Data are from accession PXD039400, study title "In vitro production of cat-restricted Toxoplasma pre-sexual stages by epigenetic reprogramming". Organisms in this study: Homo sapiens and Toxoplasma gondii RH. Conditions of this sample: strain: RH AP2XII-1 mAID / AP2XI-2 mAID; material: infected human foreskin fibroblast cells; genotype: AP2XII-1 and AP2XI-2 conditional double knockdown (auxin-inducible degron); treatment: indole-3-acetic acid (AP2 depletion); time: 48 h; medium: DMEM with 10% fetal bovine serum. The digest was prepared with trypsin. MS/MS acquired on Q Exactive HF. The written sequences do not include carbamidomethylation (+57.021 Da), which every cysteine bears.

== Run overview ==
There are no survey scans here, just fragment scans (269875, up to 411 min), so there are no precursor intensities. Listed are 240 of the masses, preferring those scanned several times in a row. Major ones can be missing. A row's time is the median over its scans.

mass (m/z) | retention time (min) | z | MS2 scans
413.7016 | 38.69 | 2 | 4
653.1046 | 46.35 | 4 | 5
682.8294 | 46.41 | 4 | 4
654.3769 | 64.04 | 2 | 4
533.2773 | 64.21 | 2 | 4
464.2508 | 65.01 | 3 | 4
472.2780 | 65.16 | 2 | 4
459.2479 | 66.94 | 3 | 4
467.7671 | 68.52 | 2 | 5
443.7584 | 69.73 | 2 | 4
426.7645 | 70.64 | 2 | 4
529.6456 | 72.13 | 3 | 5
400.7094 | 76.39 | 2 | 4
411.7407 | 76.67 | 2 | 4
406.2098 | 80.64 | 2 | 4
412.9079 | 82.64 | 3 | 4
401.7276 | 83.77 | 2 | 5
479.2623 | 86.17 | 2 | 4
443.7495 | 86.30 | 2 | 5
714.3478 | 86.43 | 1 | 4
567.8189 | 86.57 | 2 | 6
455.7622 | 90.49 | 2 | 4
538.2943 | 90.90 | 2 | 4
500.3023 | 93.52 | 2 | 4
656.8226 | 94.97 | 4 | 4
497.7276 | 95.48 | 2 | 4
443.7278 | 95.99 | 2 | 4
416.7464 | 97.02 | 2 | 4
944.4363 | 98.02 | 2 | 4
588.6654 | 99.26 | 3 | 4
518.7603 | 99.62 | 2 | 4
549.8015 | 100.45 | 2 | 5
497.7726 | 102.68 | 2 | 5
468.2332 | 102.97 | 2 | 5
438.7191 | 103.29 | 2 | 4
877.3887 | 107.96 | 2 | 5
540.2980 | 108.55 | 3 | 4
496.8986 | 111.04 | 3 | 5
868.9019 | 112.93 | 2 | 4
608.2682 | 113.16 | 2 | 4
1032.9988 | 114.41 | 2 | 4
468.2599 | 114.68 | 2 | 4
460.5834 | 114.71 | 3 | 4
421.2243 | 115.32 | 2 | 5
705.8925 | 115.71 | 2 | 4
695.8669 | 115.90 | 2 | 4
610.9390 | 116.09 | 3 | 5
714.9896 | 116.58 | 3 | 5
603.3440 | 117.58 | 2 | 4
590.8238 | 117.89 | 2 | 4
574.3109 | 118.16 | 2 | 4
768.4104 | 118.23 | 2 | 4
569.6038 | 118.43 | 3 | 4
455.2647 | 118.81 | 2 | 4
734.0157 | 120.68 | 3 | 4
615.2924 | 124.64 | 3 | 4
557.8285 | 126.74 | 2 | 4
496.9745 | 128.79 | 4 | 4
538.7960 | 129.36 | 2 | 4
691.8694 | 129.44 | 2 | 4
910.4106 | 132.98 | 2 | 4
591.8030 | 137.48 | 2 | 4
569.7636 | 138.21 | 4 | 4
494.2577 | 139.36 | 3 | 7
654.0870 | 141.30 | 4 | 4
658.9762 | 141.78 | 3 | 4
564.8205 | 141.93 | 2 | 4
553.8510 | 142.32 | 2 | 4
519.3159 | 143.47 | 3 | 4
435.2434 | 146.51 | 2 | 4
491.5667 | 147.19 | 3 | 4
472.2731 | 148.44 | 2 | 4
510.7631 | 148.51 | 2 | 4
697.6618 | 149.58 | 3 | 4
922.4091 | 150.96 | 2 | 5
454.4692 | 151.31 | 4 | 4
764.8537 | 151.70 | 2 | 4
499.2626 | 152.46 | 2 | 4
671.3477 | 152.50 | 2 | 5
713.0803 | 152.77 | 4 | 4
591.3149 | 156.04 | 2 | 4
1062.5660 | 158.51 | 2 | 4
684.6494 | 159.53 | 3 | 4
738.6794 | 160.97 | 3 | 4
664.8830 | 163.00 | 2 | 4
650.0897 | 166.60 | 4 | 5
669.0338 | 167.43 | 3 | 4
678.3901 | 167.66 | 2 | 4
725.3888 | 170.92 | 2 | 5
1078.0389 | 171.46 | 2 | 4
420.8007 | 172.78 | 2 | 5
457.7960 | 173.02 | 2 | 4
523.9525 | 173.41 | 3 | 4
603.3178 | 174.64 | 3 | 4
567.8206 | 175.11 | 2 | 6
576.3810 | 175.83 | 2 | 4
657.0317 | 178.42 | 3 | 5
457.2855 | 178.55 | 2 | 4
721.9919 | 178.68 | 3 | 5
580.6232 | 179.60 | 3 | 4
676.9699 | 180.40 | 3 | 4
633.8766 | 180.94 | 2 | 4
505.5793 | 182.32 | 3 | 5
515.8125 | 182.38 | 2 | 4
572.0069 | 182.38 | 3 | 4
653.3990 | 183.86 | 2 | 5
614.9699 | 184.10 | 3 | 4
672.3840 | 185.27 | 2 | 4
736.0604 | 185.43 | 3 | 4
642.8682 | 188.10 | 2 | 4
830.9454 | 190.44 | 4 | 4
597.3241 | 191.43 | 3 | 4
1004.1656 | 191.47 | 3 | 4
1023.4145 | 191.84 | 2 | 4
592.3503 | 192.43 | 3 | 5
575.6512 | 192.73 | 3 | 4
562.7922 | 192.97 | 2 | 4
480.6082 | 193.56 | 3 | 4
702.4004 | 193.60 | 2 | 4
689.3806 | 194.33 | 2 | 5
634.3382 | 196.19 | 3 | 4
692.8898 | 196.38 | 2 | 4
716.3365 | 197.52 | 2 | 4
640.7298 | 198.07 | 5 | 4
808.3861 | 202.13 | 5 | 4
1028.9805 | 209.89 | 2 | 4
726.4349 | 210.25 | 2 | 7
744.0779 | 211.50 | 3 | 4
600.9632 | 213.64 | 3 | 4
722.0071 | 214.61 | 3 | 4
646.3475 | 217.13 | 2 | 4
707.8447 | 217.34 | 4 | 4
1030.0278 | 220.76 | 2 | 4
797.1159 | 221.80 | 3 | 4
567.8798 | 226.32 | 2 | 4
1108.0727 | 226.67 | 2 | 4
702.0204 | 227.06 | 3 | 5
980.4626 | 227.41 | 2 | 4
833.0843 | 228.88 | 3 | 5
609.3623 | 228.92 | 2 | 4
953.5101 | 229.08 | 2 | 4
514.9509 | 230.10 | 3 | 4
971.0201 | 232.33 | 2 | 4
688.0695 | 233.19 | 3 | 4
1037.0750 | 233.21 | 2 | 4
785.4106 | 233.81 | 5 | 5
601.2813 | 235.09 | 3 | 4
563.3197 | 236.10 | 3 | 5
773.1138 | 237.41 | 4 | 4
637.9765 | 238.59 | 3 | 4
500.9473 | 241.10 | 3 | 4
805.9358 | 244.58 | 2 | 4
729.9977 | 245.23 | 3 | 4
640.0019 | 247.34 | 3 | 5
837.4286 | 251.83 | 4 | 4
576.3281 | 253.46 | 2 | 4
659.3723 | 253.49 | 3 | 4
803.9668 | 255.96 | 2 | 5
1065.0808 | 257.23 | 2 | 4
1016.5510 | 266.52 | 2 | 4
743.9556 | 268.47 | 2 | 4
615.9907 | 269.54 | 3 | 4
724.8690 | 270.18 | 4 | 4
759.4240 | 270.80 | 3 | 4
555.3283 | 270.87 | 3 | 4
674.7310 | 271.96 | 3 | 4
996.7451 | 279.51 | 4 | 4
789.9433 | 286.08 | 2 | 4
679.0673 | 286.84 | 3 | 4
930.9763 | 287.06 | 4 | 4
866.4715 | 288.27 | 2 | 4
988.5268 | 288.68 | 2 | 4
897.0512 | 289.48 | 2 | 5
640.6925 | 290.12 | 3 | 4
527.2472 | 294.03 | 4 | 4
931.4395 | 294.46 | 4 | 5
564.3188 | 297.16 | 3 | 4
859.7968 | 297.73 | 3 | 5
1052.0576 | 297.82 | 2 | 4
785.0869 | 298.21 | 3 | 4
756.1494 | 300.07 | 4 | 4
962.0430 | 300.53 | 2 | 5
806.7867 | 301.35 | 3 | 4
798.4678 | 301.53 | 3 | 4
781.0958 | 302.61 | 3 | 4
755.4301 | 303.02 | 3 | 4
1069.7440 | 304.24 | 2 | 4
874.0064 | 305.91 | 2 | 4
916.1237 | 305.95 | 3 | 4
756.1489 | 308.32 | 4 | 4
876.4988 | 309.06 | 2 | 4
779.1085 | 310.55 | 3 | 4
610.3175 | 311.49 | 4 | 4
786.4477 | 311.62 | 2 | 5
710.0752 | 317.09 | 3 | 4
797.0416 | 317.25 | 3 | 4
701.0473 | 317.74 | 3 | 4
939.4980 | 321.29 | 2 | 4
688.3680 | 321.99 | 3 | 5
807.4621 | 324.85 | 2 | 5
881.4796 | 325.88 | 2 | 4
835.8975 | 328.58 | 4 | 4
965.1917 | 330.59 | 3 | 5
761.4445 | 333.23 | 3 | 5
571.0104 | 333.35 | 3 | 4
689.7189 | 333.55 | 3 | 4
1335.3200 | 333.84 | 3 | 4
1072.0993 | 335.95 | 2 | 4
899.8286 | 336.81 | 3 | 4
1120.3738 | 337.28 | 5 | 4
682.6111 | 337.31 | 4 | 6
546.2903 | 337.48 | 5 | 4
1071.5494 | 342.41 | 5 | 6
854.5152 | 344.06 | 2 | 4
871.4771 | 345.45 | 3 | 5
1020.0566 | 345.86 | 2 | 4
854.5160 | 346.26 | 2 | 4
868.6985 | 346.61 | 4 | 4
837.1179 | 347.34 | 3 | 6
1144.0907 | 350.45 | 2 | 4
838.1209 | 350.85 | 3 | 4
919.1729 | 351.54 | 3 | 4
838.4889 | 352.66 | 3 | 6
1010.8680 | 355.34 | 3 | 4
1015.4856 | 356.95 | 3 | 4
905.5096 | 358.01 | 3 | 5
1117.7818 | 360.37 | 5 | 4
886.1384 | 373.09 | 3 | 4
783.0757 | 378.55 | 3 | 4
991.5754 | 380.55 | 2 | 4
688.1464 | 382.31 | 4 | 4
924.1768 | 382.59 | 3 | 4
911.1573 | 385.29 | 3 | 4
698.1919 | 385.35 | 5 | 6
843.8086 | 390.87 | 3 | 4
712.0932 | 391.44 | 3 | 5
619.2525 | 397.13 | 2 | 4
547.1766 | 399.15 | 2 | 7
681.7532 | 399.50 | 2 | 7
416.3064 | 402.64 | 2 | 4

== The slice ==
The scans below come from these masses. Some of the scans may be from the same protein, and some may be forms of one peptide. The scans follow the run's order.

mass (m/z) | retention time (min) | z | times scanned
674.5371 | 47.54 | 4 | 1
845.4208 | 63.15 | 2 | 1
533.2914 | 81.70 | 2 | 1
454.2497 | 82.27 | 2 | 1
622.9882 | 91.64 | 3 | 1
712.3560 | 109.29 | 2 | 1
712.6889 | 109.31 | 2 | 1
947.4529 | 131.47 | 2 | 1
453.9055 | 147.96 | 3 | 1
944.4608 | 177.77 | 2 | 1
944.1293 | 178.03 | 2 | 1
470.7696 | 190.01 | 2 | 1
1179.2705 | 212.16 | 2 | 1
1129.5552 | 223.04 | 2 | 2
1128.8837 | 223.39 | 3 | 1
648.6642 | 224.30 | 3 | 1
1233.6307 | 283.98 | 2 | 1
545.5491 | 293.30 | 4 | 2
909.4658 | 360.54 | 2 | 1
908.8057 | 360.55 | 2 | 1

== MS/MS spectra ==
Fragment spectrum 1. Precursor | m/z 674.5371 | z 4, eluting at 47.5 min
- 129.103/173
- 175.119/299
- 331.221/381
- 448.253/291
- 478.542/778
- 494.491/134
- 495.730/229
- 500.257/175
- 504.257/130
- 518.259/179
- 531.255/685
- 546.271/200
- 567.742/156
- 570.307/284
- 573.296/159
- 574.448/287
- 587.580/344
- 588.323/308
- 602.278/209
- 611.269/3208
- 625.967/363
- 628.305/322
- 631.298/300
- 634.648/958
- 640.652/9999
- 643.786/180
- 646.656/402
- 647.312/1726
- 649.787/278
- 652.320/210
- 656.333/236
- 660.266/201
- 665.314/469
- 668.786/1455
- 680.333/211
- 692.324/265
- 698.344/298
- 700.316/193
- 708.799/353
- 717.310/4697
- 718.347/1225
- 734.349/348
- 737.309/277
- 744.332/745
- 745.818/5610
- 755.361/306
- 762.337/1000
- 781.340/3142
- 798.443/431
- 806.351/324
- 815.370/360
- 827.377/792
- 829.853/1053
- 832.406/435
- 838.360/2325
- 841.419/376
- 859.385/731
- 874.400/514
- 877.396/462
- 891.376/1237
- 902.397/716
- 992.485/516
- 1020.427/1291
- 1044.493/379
Fragment annotation: {"175.119": "y1", "331.221": "y2", "588.323": "y5", "495.730": "y9(2+)", "531.255": "y10(2+)", "611.269": "y11(2+)", "668.786": "y12(2+)", "717.310": "y13(2+)", "478.542": "y13(3+)", "745.818": "y14(2+)", "781.340": "y15(2+)", "838.360": "y16(2+)", "518.259": "b4", "647.312": "b5", "762.337": "b6", "891.376": "b7", "1020.427": "b8", "567.742": "b9(2+)", "570.307": "y5-H2O", "815.370": "y7-NH3", "902.397": "y8-NH3", "660.266": "y12-NH3(2+)", "708.799": "y13-NH3(2+)", "737.309": "y14-NH3(2+)", "829.853": "y16-NH3(2+)", "500.257": "b4-H2O", "744.332": "b6-H2O", "827.377": "b7-CH4SO"}
Leading candidate: M[Oxidation]KELEDEENAGPDCAASEDAADRR - 99%
From: XPA binding protein 2 family protein (BN1205_106640, B6KR44, Toxoplasma gondii)

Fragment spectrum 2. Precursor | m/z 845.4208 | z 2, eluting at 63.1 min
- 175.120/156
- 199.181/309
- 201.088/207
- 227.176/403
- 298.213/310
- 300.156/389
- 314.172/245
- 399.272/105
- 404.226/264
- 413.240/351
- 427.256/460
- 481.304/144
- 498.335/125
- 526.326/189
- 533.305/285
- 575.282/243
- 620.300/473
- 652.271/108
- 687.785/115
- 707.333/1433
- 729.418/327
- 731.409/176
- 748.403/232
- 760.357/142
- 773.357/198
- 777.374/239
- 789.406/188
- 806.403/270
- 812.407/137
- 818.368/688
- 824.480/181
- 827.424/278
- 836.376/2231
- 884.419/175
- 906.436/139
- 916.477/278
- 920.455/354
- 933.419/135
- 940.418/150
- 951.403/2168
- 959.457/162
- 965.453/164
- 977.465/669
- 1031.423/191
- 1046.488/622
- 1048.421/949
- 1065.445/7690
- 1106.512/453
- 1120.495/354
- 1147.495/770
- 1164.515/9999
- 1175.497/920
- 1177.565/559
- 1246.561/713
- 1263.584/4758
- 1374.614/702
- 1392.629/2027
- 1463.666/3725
Fragment annotation: {"175.120": "y1", "404.226": "y3", "620.300": "y5", "707.333": "y6", "836.376": "y7", "951.403": "y8", "1065.445": "y9", "1164.515": "y10", "1263.584": "y11", "1392.629": "y12", "1463.666": "y13", "227.176": "b2", "298.213": "b3", "427.256": "b4", "526.326": "b5", "818.368": "y7-H2O", "1048.421": "y9-NH3", "1147.495": "y10-NH3", "1246.561": "y11-NH3", "1374.614": "y12-H2O", "199.181": "a2", "201.088": "AE internal", "300.156": "AEV internal", "314.172": "LAE internal", "413.240": "LAEV internal"}
Leading candidate: LLAEVVNDESSETQR - 99%
From: XPA binding protein 2 family protein (BN1205_106640, B6KR44, Toxoplasma gondii)

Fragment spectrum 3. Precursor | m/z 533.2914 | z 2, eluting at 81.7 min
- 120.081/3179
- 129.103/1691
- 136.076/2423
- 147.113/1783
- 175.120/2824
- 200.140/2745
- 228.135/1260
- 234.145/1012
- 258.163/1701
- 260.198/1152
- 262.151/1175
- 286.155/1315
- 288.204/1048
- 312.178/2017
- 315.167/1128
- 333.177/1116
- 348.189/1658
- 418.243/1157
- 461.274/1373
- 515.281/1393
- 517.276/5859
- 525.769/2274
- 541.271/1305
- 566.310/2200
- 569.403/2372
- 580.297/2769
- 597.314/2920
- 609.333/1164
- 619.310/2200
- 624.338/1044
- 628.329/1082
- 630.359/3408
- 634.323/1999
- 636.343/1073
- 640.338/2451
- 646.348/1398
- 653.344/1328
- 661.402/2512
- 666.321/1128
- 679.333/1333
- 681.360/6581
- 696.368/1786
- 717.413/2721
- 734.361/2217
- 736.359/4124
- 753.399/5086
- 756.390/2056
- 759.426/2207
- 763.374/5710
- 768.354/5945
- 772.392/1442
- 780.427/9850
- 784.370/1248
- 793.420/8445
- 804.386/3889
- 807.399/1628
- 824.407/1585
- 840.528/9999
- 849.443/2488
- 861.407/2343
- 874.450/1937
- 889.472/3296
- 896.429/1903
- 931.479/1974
Fragment annotation: {"147.113": "y1", "234.145": "y2", "348.189": "y3", "461.274": "y4", "624.338": "y5", "681.360": "y6", "780.427": "y7", "286.155": "b2", "129.103": "y1-H2O", "258.163": "a2", "136.076": "imm(Y)"}
Leading candidate: VWVGYLNSK - 99%
From: XPA binding protein 2 family protein (BN1205_106640, B6KR44, Toxoplasma gondii)

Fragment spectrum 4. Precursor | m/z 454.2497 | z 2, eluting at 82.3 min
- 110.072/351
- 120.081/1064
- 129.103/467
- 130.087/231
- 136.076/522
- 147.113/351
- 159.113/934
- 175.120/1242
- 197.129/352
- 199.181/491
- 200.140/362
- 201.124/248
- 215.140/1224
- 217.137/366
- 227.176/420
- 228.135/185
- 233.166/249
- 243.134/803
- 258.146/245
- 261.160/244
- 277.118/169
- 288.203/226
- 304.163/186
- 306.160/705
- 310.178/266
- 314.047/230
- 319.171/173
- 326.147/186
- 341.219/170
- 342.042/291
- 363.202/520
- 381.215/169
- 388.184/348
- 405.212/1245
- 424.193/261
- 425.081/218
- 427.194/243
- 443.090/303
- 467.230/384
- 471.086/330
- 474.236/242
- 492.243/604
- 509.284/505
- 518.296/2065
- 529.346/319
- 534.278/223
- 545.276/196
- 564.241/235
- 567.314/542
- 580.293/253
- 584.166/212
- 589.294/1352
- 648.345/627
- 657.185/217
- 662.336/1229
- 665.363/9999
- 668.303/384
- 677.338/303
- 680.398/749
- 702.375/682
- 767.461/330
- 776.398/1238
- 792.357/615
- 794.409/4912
Fragment annotation: {"175.120": "y1", "304.163": "y2", "405.212": "y3", "518.296": "y4", "665.363": "y5", "794.409": "y6", "243.134": "b2", "388.184": "y3-NH3", "648.345": "y5-NH3", "776.398": "y6-H2O", "215.140": "a2", "233.166": "FL-CO internal", "261.160": "FL internal", "277.118": "EF internal", "120.081": "imm(F)"}
Leading candidate: LEFLTER - 98%
From: XPA binding protein 2 family protein (BN1205_106640, B6KR44, Toxoplasma gondii)

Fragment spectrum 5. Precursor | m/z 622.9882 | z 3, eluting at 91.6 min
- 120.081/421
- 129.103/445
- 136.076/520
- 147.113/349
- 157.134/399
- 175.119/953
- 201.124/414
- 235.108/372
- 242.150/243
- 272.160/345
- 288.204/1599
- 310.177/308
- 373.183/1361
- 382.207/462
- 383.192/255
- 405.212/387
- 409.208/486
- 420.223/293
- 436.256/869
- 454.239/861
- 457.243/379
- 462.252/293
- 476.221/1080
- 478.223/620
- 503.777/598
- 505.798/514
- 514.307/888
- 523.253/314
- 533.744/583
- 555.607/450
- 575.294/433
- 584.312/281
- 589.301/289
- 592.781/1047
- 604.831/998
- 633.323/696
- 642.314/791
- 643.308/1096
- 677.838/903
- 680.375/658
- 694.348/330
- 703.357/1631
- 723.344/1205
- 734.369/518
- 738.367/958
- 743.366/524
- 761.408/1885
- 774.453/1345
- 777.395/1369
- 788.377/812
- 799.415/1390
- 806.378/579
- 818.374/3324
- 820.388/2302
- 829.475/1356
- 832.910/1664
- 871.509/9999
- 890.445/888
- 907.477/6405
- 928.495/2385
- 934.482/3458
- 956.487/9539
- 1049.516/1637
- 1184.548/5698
Fragment annotation: {"175.119": "y1", "476.221": "y3", "575.294": "y4", "703.357": "y5", "818.374": "y6", "478.223": "y7(2+)", "1184.548": "y9", "592.781": "y9(2+)", "642.314": "y10(2+)", "677.838": "y11(2+)", "734.369": "y12(2+)", "533.744": "y8-NH3(2+)", "832.910": "y14-H2O(2+)", "382.207": "b4-H2O", "383.192": "b4-NH3", "157.134": "a2", "272.160": "SLA internal"}
Leading candidate: ALQSLAVTQHDQVWDR - 99%
From: XPA binding protein 2 family protein (BN1205_106640, B6KR44, Toxoplasma gondii)

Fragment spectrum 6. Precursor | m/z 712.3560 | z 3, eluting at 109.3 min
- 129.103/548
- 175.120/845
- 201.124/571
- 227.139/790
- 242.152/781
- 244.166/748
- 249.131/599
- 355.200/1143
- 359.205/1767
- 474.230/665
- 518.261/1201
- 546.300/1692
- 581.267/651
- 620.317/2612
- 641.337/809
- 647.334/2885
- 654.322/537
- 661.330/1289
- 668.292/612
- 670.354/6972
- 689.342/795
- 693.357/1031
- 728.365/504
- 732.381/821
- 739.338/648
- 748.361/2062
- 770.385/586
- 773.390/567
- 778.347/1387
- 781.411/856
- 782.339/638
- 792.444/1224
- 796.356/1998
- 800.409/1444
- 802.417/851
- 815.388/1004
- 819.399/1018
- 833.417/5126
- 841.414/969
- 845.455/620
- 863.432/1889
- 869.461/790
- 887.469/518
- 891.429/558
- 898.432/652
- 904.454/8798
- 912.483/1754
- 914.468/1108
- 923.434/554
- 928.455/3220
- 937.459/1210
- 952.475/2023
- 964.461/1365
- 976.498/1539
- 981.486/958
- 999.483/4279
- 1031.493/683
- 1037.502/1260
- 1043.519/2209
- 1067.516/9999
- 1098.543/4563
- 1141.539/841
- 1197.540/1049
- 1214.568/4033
Fragment annotation: {"175.120": "y1", "641.337": "y5", "770.385": "y6", "841.414": "y7", "928.455": "y8", "999.483": "y9", "1098.543": "y10", "670.354": "y12(2+)", "581.267": "b6", "796.356": "b8", "1037.502": "b10", "981.486": "y9-H2O", "778.347": "b8-H2O", "891.429": "b9-H2O", "739.338": "b15-NH3(2+)"}
Leading candidate: AHADVSQSLQVASAELSEHR - 90%
From: Centrosomal protein, putative (BN1205_001970, B6KHJ5, Toxoplasma gondii)

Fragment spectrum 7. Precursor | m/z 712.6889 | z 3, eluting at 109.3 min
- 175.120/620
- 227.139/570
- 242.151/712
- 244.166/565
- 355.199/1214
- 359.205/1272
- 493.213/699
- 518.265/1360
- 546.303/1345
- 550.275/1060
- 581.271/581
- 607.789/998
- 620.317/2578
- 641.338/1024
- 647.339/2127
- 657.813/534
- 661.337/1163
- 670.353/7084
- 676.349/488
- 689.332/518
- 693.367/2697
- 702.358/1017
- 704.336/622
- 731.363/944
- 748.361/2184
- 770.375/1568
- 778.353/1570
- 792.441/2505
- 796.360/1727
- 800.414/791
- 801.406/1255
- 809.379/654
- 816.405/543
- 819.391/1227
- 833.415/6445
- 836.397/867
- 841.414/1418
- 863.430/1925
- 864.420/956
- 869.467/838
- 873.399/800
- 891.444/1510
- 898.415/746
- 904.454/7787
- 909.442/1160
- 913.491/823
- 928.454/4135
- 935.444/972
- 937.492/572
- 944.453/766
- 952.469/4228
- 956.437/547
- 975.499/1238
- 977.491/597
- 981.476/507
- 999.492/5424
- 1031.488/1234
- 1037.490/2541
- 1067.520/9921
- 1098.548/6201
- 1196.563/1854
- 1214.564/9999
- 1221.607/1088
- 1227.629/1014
Fragment annotation: {"175.120": "y1", "641.338": "y5", "770.375": "y6", "841.414": "y7", "928.454": "y8", "999.492": "y9", "1098.548": "y10", "670.353": "y12(2+)", "581.271": "b6", "796.360": "b8", "909.442": "b9", "1037.490": "b10", "981.476": "y9-H2O", "661.337": "y12-H2O(2+)", "778.353": "b8-H2O", "891.444": "b9-H2O"}
Leading candidate: AHADVSQSLQVASAELSEHR with an M+1 precursor - 99%
From: Centrosomal protein, putative (BN1205_001970, B6KHJ5, Toxoplasma gondii)

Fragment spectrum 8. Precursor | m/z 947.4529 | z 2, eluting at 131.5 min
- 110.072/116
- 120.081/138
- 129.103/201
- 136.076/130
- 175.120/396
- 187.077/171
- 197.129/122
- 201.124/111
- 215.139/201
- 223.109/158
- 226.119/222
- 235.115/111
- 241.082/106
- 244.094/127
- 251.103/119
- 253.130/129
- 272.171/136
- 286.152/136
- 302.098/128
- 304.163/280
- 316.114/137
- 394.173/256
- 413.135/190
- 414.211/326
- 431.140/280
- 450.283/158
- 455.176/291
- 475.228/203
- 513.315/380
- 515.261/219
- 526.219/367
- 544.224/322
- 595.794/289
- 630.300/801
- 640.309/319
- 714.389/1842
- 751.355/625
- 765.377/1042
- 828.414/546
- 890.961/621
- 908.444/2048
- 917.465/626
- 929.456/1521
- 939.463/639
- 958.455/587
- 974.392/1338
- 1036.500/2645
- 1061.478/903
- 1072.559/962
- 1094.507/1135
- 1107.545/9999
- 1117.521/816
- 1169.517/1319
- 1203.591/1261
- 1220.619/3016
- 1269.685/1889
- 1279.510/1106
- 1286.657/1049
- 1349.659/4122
Fragment annotation: {"175.120": "y1", "450.283": "y3", "908.444": "y7", "1036.500": "y8", "1107.545": "y9", "1220.619": "y10", "1349.659": "y11", "544.224": "b5", "1203.591": "y10-NH3", "455.176": "b4-H2O", "526.219": "b5-H2O", "215.139": "a2", "302.098": "DDA internal", "316.114": "DAE internal", "431.140": "DDAE internal", "120.081": "imm(F)"}
Leading candidate: ELDDAEIAQAEEEFKR with an M+1 precursor - 90%
From: XPA binding protein 2 family protein (BN1205_106640, B6KR44, Toxoplasma gondii)

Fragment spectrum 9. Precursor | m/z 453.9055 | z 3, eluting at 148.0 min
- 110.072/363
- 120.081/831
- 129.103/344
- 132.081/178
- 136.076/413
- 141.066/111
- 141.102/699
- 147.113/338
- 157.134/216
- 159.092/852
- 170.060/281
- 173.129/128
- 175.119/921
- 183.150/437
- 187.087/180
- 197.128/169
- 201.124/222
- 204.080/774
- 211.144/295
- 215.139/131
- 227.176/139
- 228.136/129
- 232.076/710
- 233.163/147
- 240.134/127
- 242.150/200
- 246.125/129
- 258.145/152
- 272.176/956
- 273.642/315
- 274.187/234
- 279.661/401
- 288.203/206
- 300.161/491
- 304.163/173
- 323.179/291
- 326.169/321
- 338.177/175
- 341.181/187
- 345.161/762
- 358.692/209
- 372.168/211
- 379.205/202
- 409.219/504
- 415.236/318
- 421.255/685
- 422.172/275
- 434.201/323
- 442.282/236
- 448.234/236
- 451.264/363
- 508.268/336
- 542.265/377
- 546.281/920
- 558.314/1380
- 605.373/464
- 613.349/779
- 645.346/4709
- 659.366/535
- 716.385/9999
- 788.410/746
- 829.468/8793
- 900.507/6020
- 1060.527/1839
Fragment annotation: {"175.119": "y1", "274.187": "y2", "421.255": "y3", "558.314": "y4", "279.661": "y4(2+)", "645.346": "y5", "323.179": "y5(2+)", "716.385": "y6", "358.692": "y6(2+)", "829.468": "y7", "415.236": "y7(2+)", "900.507": "y8", "1060.527": "y9", "272.176": "a2", "448.234": "prec-NH3(3+)", "204.080": "CA-CO internal", "232.076": "CA internal", "345.161": "CAL internal", "372.168": "SHF internal", "409.219": "LASH internal", "110.072": "imm(H)", "120.081": "imm(F)", "159.092": "imm(W)"}
Leading candidate: LWCALASHFVR - 99%
From: XPA binding protein 2 family protein (BN1205_106640, B6KR44, Toxoplasma gondii)

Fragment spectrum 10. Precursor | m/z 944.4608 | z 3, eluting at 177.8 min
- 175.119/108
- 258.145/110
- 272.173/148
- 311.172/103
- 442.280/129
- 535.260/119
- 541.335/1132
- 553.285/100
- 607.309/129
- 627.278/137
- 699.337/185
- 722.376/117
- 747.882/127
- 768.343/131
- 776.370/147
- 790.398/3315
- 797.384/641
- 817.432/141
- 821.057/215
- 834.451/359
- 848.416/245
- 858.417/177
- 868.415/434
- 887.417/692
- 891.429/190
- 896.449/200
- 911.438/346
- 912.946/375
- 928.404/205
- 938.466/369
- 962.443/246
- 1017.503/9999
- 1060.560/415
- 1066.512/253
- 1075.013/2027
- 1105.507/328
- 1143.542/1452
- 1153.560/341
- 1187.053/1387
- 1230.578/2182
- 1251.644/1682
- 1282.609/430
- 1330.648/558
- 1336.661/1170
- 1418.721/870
Fragment annotation: {"175.119": "y1", "834.451": "y7", "1336.661": "y11", "790.398": "y13(2+)", "1017.503": "y17(2+)", "1075.013": "y18(2+)", "1143.542": "y19(2+)", "1187.053": "y20(2+)", "1230.578": "y21(2+)", "858.417": "y22(3+)", "1330.648": "y23(2+)", "258.145": "b3", "797.384": "b8", "817.432": "y7-NH3", "1066.512": "y18-NH3(2+)", "938.466": "prec-NH3(3+)"}
Leading candidate: VASLSSHDPLEDSRPFEEANVVFER with an M+1 precursor - 90%
From: XPA binding protein 2 family protein (BN1205_106640, B6KR44, Toxoplasma gondii)

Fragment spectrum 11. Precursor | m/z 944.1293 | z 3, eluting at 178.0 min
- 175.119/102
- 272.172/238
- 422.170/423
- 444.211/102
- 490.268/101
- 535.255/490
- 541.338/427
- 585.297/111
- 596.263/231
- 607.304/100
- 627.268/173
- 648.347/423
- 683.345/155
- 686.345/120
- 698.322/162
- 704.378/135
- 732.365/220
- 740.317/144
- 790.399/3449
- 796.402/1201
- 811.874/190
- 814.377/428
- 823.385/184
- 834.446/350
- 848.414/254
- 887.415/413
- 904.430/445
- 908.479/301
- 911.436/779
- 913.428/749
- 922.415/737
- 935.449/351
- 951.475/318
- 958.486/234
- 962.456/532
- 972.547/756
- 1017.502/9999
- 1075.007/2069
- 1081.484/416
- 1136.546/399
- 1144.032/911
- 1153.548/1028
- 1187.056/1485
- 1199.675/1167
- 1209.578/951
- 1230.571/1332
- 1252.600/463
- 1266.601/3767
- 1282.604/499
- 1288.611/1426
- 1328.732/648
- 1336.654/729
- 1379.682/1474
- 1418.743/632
Fragment annotation: {"175.119": "y1", "834.446": "y7", "1336.654": "y11", "790.399": "y13(2+)", "1017.502": "y17(2+)", "1075.007": "y18(2+)", "1187.056": "y20(2+)", "1230.571": "y21(2+)", "1136.546": "b11", "796.402": "b15(2+)"}
Leading candidate: VASLSSHDPLEDSRPFEEANVVFER - 90%
From: XPA binding protein 2 family protein (BN1205_106640, B6KR44, Toxoplasma gondii)

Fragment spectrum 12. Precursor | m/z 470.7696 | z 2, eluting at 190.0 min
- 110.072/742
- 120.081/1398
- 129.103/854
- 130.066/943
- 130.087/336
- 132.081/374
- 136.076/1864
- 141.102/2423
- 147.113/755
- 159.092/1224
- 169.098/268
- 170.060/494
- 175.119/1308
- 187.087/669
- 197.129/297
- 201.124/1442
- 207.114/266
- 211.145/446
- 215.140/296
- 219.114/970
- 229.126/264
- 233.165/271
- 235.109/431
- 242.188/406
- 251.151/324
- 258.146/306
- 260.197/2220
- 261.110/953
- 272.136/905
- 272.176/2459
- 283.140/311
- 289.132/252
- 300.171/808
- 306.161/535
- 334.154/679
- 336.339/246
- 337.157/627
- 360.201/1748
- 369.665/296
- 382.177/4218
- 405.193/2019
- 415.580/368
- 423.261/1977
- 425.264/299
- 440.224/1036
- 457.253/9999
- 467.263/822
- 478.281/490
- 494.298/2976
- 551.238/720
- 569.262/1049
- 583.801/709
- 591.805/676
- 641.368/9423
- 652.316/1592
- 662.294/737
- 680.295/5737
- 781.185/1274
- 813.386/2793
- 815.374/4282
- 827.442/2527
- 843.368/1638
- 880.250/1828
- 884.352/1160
Fragment annotation: {"147.113": "y1", "260.197": "y2", "423.261": "y3", "494.298": "y4", "641.368": "y5", "827.442": "y6", "300.171": "b2", "129.103": "y1-H2O", "130.087": "y1-NH3", "242.188": "y2-H2O", "272.176": "a2", "382.177": "FAY internal", "405.193": "WFA internal", "120.081": "imm(F)", "136.076": "imm(Y)", "159.092": "imm(W)"}
Leading candidate: LWFAYLK - 99%
From: XPA binding protein 2 family protein (BN1205_106640, B6KR44, Toxoplasma gondii)

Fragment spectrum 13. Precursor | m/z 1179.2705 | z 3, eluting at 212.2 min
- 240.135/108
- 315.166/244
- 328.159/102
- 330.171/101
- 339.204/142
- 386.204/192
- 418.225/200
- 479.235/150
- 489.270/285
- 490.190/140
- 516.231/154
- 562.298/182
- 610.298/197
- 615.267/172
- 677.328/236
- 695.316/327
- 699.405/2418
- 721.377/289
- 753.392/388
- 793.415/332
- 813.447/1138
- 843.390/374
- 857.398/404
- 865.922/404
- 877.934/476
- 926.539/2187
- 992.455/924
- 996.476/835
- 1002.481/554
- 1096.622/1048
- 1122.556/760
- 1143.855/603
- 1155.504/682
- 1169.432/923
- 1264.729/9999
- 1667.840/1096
Fragment annotation: {"418.225": "y4", "489.270": "y5", "699.405": "y7", "813.447": "y8", "926.539": "y9", "1264.729": "y13", "315.166": "b3", "386.204": "b4", "677.328": "b6", "843.390": "b15(2+)", "330.171": "y3-NH3", "240.135": "APA internal", "339.204": "PAAV internal", "479.235": "VHQN internal"}
Leading candidate: SVQAQYSQVHQNVSELADTDAPAAVLNPLAAAEK - 90%
From: XPA binding protein 2 family protein (BN1205_106640, B6KR44, Toxoplasma gondii)

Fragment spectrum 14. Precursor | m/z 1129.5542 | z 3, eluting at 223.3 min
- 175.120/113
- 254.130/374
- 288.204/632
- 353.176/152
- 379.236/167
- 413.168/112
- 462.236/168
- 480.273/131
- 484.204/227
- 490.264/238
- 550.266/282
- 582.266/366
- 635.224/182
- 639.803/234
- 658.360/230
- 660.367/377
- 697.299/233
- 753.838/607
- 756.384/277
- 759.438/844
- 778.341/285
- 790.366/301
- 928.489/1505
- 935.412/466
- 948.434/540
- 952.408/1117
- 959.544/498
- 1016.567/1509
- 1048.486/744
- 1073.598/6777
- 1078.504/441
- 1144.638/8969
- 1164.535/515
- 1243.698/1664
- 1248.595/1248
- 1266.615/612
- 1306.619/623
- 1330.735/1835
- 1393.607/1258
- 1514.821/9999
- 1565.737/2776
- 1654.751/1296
Fragment annotation: {"175.120": "y1", "288.204": "y2", "490.264": "y4", "660.367": "y6", "759.438": "y7", "959.544": "y9", "480.273": "y9(2+)", "1016.567": "y10", "1073.598": "y11", "1144.638": "y12", "1243.698": "y13", "1330.735": "y14", "1514.821": "y16", "952.408": "b9", "1393.607": "b13", "697.299": "b13(2+)", "753.838": "b14(2+)", "935.412": "b17(2+)", "462.236": "NLFS internal"}
Leading candidate: DDPTPTHTSPETNLFSEPSSVAGGSLVAVSDLR with an M+3 precursor - 90%
From: Centrosomal protein, putative (BN1205_001970, B6KHJ5, Toxoplasma gondii)

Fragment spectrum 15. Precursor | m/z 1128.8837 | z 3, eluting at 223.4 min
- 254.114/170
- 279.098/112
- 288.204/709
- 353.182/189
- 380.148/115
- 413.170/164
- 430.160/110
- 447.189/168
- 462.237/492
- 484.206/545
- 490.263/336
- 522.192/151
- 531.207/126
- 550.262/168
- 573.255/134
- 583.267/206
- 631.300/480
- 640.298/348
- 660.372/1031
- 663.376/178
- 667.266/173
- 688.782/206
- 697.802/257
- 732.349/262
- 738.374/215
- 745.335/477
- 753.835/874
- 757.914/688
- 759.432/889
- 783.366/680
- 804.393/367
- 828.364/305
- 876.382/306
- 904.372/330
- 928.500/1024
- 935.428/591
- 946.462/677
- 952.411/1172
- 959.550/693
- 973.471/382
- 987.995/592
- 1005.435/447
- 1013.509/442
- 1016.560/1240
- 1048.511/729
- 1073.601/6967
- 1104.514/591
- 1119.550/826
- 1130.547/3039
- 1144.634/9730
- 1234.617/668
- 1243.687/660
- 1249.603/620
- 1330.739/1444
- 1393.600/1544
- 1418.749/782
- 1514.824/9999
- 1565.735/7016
Fragment annotation: {"288.204": "y2", "490.263": "y4", "660.372": "y6", "759.432": "y7", "959.550": "y9", "1016.560": "y10", "1073.601": "y11", "1144.634": "y12", "1243.687": "y13", "1330.739": "y14", "1514.824": "y16", "757.914": "y16(2+)", "952.411": "b9", "1393.600": "b13", "753.835": "b14(2+)", "935.428": "b17(2+)", "688.782": "b13-NH3(2+)", "745.335": "b14-NH3(2+)", "462.237": "NLFS internal"}
Leading candidate: DDPTPTHTSPETNLFSEPSSVAGGSLVAVSDLR with an M+1 precursor - 90%
From: Centrosomal protein, putative (BN1205_001970, B6KHJ5, Toxoplasma gondii)

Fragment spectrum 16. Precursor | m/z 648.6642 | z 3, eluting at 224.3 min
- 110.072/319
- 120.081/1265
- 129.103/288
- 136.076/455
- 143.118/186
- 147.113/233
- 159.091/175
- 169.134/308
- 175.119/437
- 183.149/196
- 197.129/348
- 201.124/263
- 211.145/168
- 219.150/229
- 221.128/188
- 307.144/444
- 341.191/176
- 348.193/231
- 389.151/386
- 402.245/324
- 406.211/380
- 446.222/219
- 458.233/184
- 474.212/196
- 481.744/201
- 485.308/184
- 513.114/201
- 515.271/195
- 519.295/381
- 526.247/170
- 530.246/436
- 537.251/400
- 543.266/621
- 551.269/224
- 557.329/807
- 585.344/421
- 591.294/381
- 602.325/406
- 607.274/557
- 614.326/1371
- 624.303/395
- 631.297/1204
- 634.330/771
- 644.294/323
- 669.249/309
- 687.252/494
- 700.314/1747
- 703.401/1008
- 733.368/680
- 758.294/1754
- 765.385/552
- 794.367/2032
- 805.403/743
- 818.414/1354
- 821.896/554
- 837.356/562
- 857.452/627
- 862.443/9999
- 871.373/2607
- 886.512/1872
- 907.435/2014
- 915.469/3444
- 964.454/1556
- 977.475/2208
Fragment annotation: {"147.113": "y1", "307.144": "y2", "406.211": "y3", "519.295": "y4", "634.330": "y5", "907.435": "y7", "129.103": "y1-H2O", "110.072": "imm(H)", "159.091": "imm(W)"}
Leading candidate: TKHELWLELCDLVCK - 90%
From: XPA binding protein 2 family protein (BN1205_106640, B6KR44, Toxoplasma gondii)
Apparently also in the isolation window: VAFFPVLGNHDYHLDPYAQIDR (4+), giving y1 175.119, y5 602.325, y6 765.385, y7 862.443, y8 977.475

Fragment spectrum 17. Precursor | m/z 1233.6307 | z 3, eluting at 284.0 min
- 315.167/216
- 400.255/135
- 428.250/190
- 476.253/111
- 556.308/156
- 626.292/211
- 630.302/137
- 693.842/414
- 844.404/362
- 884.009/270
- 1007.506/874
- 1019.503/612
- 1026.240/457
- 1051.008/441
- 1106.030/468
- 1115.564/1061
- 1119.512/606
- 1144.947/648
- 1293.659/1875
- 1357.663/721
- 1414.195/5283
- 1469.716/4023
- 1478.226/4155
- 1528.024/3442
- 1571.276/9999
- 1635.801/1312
Fragment annotation: {"1115.564": "y10", "693.842": "y12(2+)", "1007.506": "y18(2+)", "1414.195": "y25(2+)", "1478.226": "y26(2+)", "1571.276": "y28(2+)", "315.167": "b3", "428.250": "b4", "556.308": "b5", "1469.716": "y26-NH3(2+)", "400.255": "a4"}
Leading candidate: LSNLQSVQNQSELELIQSLADRDAIEAELNEAR with an M+2 precursor - 75%; alternatively LSNLQ[Deamidated]SVQNQSELELIQSLADRDAIEAELNEAR with an M+1 precursor - 15%
Either deamidation, or the instrument picked a heavier isotope.
From: Centrosomal protein, putative (BN1205_001970, B6KHJ5, Toxoplasma gondii)

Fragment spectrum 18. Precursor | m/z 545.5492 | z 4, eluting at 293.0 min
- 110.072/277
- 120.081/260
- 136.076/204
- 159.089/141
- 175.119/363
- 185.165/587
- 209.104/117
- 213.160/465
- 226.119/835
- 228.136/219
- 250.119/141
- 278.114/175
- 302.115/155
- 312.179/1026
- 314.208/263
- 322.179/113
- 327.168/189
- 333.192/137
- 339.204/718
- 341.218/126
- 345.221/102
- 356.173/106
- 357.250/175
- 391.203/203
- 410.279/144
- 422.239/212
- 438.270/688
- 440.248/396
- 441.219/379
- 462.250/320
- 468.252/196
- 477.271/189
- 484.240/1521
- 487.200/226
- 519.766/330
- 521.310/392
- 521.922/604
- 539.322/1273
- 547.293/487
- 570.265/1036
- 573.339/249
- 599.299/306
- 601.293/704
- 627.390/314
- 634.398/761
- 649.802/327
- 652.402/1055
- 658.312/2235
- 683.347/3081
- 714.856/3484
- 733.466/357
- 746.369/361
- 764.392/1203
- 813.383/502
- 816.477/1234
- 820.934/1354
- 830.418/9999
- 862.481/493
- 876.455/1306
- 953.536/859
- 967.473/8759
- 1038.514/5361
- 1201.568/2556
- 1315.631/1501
Fragment annotation: {"175.119": "y1", "312.179": "y2", "441.219": "y3", "570.265": "y4", "683.347": "y5", "830.418": "y6", "967.473": "y7", "484.240": "y7(2+)", "1038.514": "y8", "519.766": "y8(2+)", "1201.568": "y9", "601.293": "y9(2+)", "1315.631": "y10", "658.312": "y10(2+)", "714.856": "y11(2+)", "764.392": "y12(2+)", "820.934": "y13(2+)", "213.160": "b2", "314.208": "b3", "539.322": "b5", "652.402": "b6", "813.383": "y6-NH3", "649.802": "y10-NH3(2+)", "876.455": "y14-NH3(2+)", "521.310": "b5-H2O", "634.398": "b6-H2O", "733.466": "b7-H2O", "185.165": "a2", "209.104": "AH internal", "226.119": "PQ internal", "228.136": "IN internal", "250.119": "NY-CO internal", "278.114": "NY internal", "327.168": "TPQ internal", "339.204": "PQL internal", "341.218": "QLV internal", "356.173": "AHF internal", "438.270": "PQLV internal", "440.248": "ITPQ internal", "110.072": "imm(H)", "120.081": "imm(F)", "136.076": "imm(Y)"}
Leading candidate: VITPQLVINYAHFLEEHR - 99%
From: XPA binding protein 2 family protein (BN1205_106640, B6KR44, Toxoplasma gondii)

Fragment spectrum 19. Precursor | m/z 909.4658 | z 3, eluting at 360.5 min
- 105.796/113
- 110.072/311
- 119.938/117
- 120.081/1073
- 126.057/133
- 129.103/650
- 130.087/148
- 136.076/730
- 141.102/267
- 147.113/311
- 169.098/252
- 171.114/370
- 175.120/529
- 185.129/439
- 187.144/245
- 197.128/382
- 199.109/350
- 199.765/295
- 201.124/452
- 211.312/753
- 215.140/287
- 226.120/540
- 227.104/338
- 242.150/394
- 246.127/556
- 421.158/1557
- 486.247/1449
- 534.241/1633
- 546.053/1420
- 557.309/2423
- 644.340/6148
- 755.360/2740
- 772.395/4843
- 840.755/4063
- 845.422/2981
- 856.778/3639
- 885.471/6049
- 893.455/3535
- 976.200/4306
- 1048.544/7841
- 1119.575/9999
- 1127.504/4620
Fragment annotation: {"175.120": "y1", "557.309": "y5", "644.340": "y6", "772.395": "y7", "885.471": "y8", "1048.544": "y9", "1119.575": "y10", "421.158": "b3", "534.241": "b4", "755.360": "y7-NH3", "246.127": "a2", "185.129": "IA internal", "199.109": "PE-CO internal", "227.104": "PE internal", "242.150": "LQ internal", "120.081": "imm(F)", "136.076": "imm(Y)"}
Leading candidate: CLM[Oxidation]LLPEKVEDFIAYLQSPEVGR with an M+3 precursor - 90%
From: XPA binding protein 2 family protein (BN1205_106640, B6KR44, Toxoplasma gondii)

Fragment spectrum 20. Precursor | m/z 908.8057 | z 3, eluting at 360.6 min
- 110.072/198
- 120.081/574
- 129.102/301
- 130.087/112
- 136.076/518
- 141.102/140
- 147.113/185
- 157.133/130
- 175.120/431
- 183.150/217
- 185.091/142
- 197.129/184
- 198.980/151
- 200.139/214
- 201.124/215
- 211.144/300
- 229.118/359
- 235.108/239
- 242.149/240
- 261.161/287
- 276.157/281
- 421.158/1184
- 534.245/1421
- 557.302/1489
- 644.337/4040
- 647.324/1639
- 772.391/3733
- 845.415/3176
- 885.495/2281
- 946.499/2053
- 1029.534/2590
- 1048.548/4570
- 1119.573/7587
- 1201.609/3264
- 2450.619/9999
Fragment annotation: {"175.120": "y1", "557.302": "y5", "644.337": "y6", "772.391": "y7", "885.495": "y8", "1048.548": "y9", "1119.573": "y10", "421.158": "b3", "534.245": "b4", "647.324": "b5", "183.150": "LP-CO internal", "185.091": "SP internal", "201.124": "VE-CO internal", "211.144": "LP internal", "229.118": "VE internal", "235.108": "AY internal", "242.149": "LQ internal", "261.161": "FI internal", "120.081": "imm(F)", "136.076": "imm(Y)"}
Leading candidate: CLM[Oxidation]LLPEKVEDFIAYLQSPEVGR with an M+1 precursor - 90%
From: XPA binding protein 2 family protein (BN1205_106640, B6KR44, Toxoplasma gondii)

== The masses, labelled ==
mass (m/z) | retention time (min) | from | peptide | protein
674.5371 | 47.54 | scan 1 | M[Oxidation]KELEDEENAGPDCAASEDAADRR | XPA binding protein 2 family protein (B6KR44)
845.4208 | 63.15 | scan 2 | LLAEVVNDESSETQR | XPA binding protein 2 family protein (B6KR44)
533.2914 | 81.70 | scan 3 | VWVGYLNSK | XPA binding protein 2 family protein (B6KR44)
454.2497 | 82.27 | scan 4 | LEFLTER | XPA binding protein 2 family protein (B6KR44)
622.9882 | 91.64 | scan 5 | ALQSLAVTQHDQVWDR | XPA binding protein 2 family protein (B6KR44)
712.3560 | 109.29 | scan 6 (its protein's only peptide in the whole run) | AHADVSQSLQVASAELSEHR | Centrosomal protein, putative (B6KHJ5) (rests on one peptide)
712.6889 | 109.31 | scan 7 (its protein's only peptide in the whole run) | AHADVSQSLQVASAELSEHR with an M+1 precursor | Centrosomal protein, putative (B6KHJ5) (rests on one peptide)
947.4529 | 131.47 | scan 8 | ELDDAEIAQAEEEFKR with an M+1 precursor | XPA binding protein 2 family protein (B6KR44)
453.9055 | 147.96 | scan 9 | LWCALASHFVR | XPA binding protein 2 family protein (B6KR44)
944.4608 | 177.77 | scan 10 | VASLSSHDPLEDSRPFEEANVVFER with an M+1 precursor | XPA binding protein 2 family protein (B6KR44)
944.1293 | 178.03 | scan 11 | VASLSSHDPLEDSRPFEEANVVFER | XPA binding protein 2 family protein (B6KR44)
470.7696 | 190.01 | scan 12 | LWFAYLK | XPA binding protein 2 family protein (B6KR44)
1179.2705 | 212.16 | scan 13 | SVQAQYSQVHQNVSELADTDAPAAVLNPLAAAEK | XPA binding protein 2 family protein (B6KR44)
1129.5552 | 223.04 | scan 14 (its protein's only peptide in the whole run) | DDPTPTHTSPETNLFSEPSSVAGGSLVAVSDLR with an M+3 precursor | Centrosomal protein, putative (B6KHJ5) (rests on one peptide)
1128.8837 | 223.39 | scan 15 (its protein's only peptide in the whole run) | DDPTPTHTSPETNLFSEPSSVAGGSLVAVSDLR with an M+1 precursor | Centrosomal protein, putative (B6KHJ5) (rests on one peptide)
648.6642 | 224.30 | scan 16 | TKHELWLELCDLVCK | XPA binding protein 2 family protein (B6KR44)
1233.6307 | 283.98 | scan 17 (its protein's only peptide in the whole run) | LSNLQSVQNQSELELIQSLADRDAIEAELNEAR with an M+2 precursor (uncertain) | Centrosomal protein, putative (B6KHJ5) (rests on one peptide)
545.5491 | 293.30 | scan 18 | VITPQLVINYAHFLEEHR | XPA binding protein 2 family protein (B6KR44)
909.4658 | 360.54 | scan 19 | CLM[Oxidation]LLPEKVEDFIAYLQSPEVGR with an M+3 precursor | XPA binding protein 2 family protein (B6KR44)
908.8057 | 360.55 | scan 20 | CLM[Oxidation]LLPEKVEDFIAYLQSPEVGR with an M+1 precursor | XPA binding protein 2 family protein (B6KR44)

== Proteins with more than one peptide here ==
- Scans 1, 2, 3, 4, 5, 8, 9, 10, 11, 12, 13, 16, 18, 19 and 20: 13 peptides of XPA binding protein 2 family protein (BN1205_106640, B6KR44, Toxoplasma gondii). These scans cover residues 60-68, 93-99, 102-126, 161-176, 197-219, 226-255, 283-293, 336-359, 383-389, 559-576, 773-806 and 836-851 of its 966 residues.
- Scans 6, 7, 14, 15 and 17: 3 peptides of Centrosomal protein, putative (BN1205_001970, B6KHJ5, Toxoplasma gondii). These scans cover residues 124-156, 549-568 and 591-623 of its 802 residues.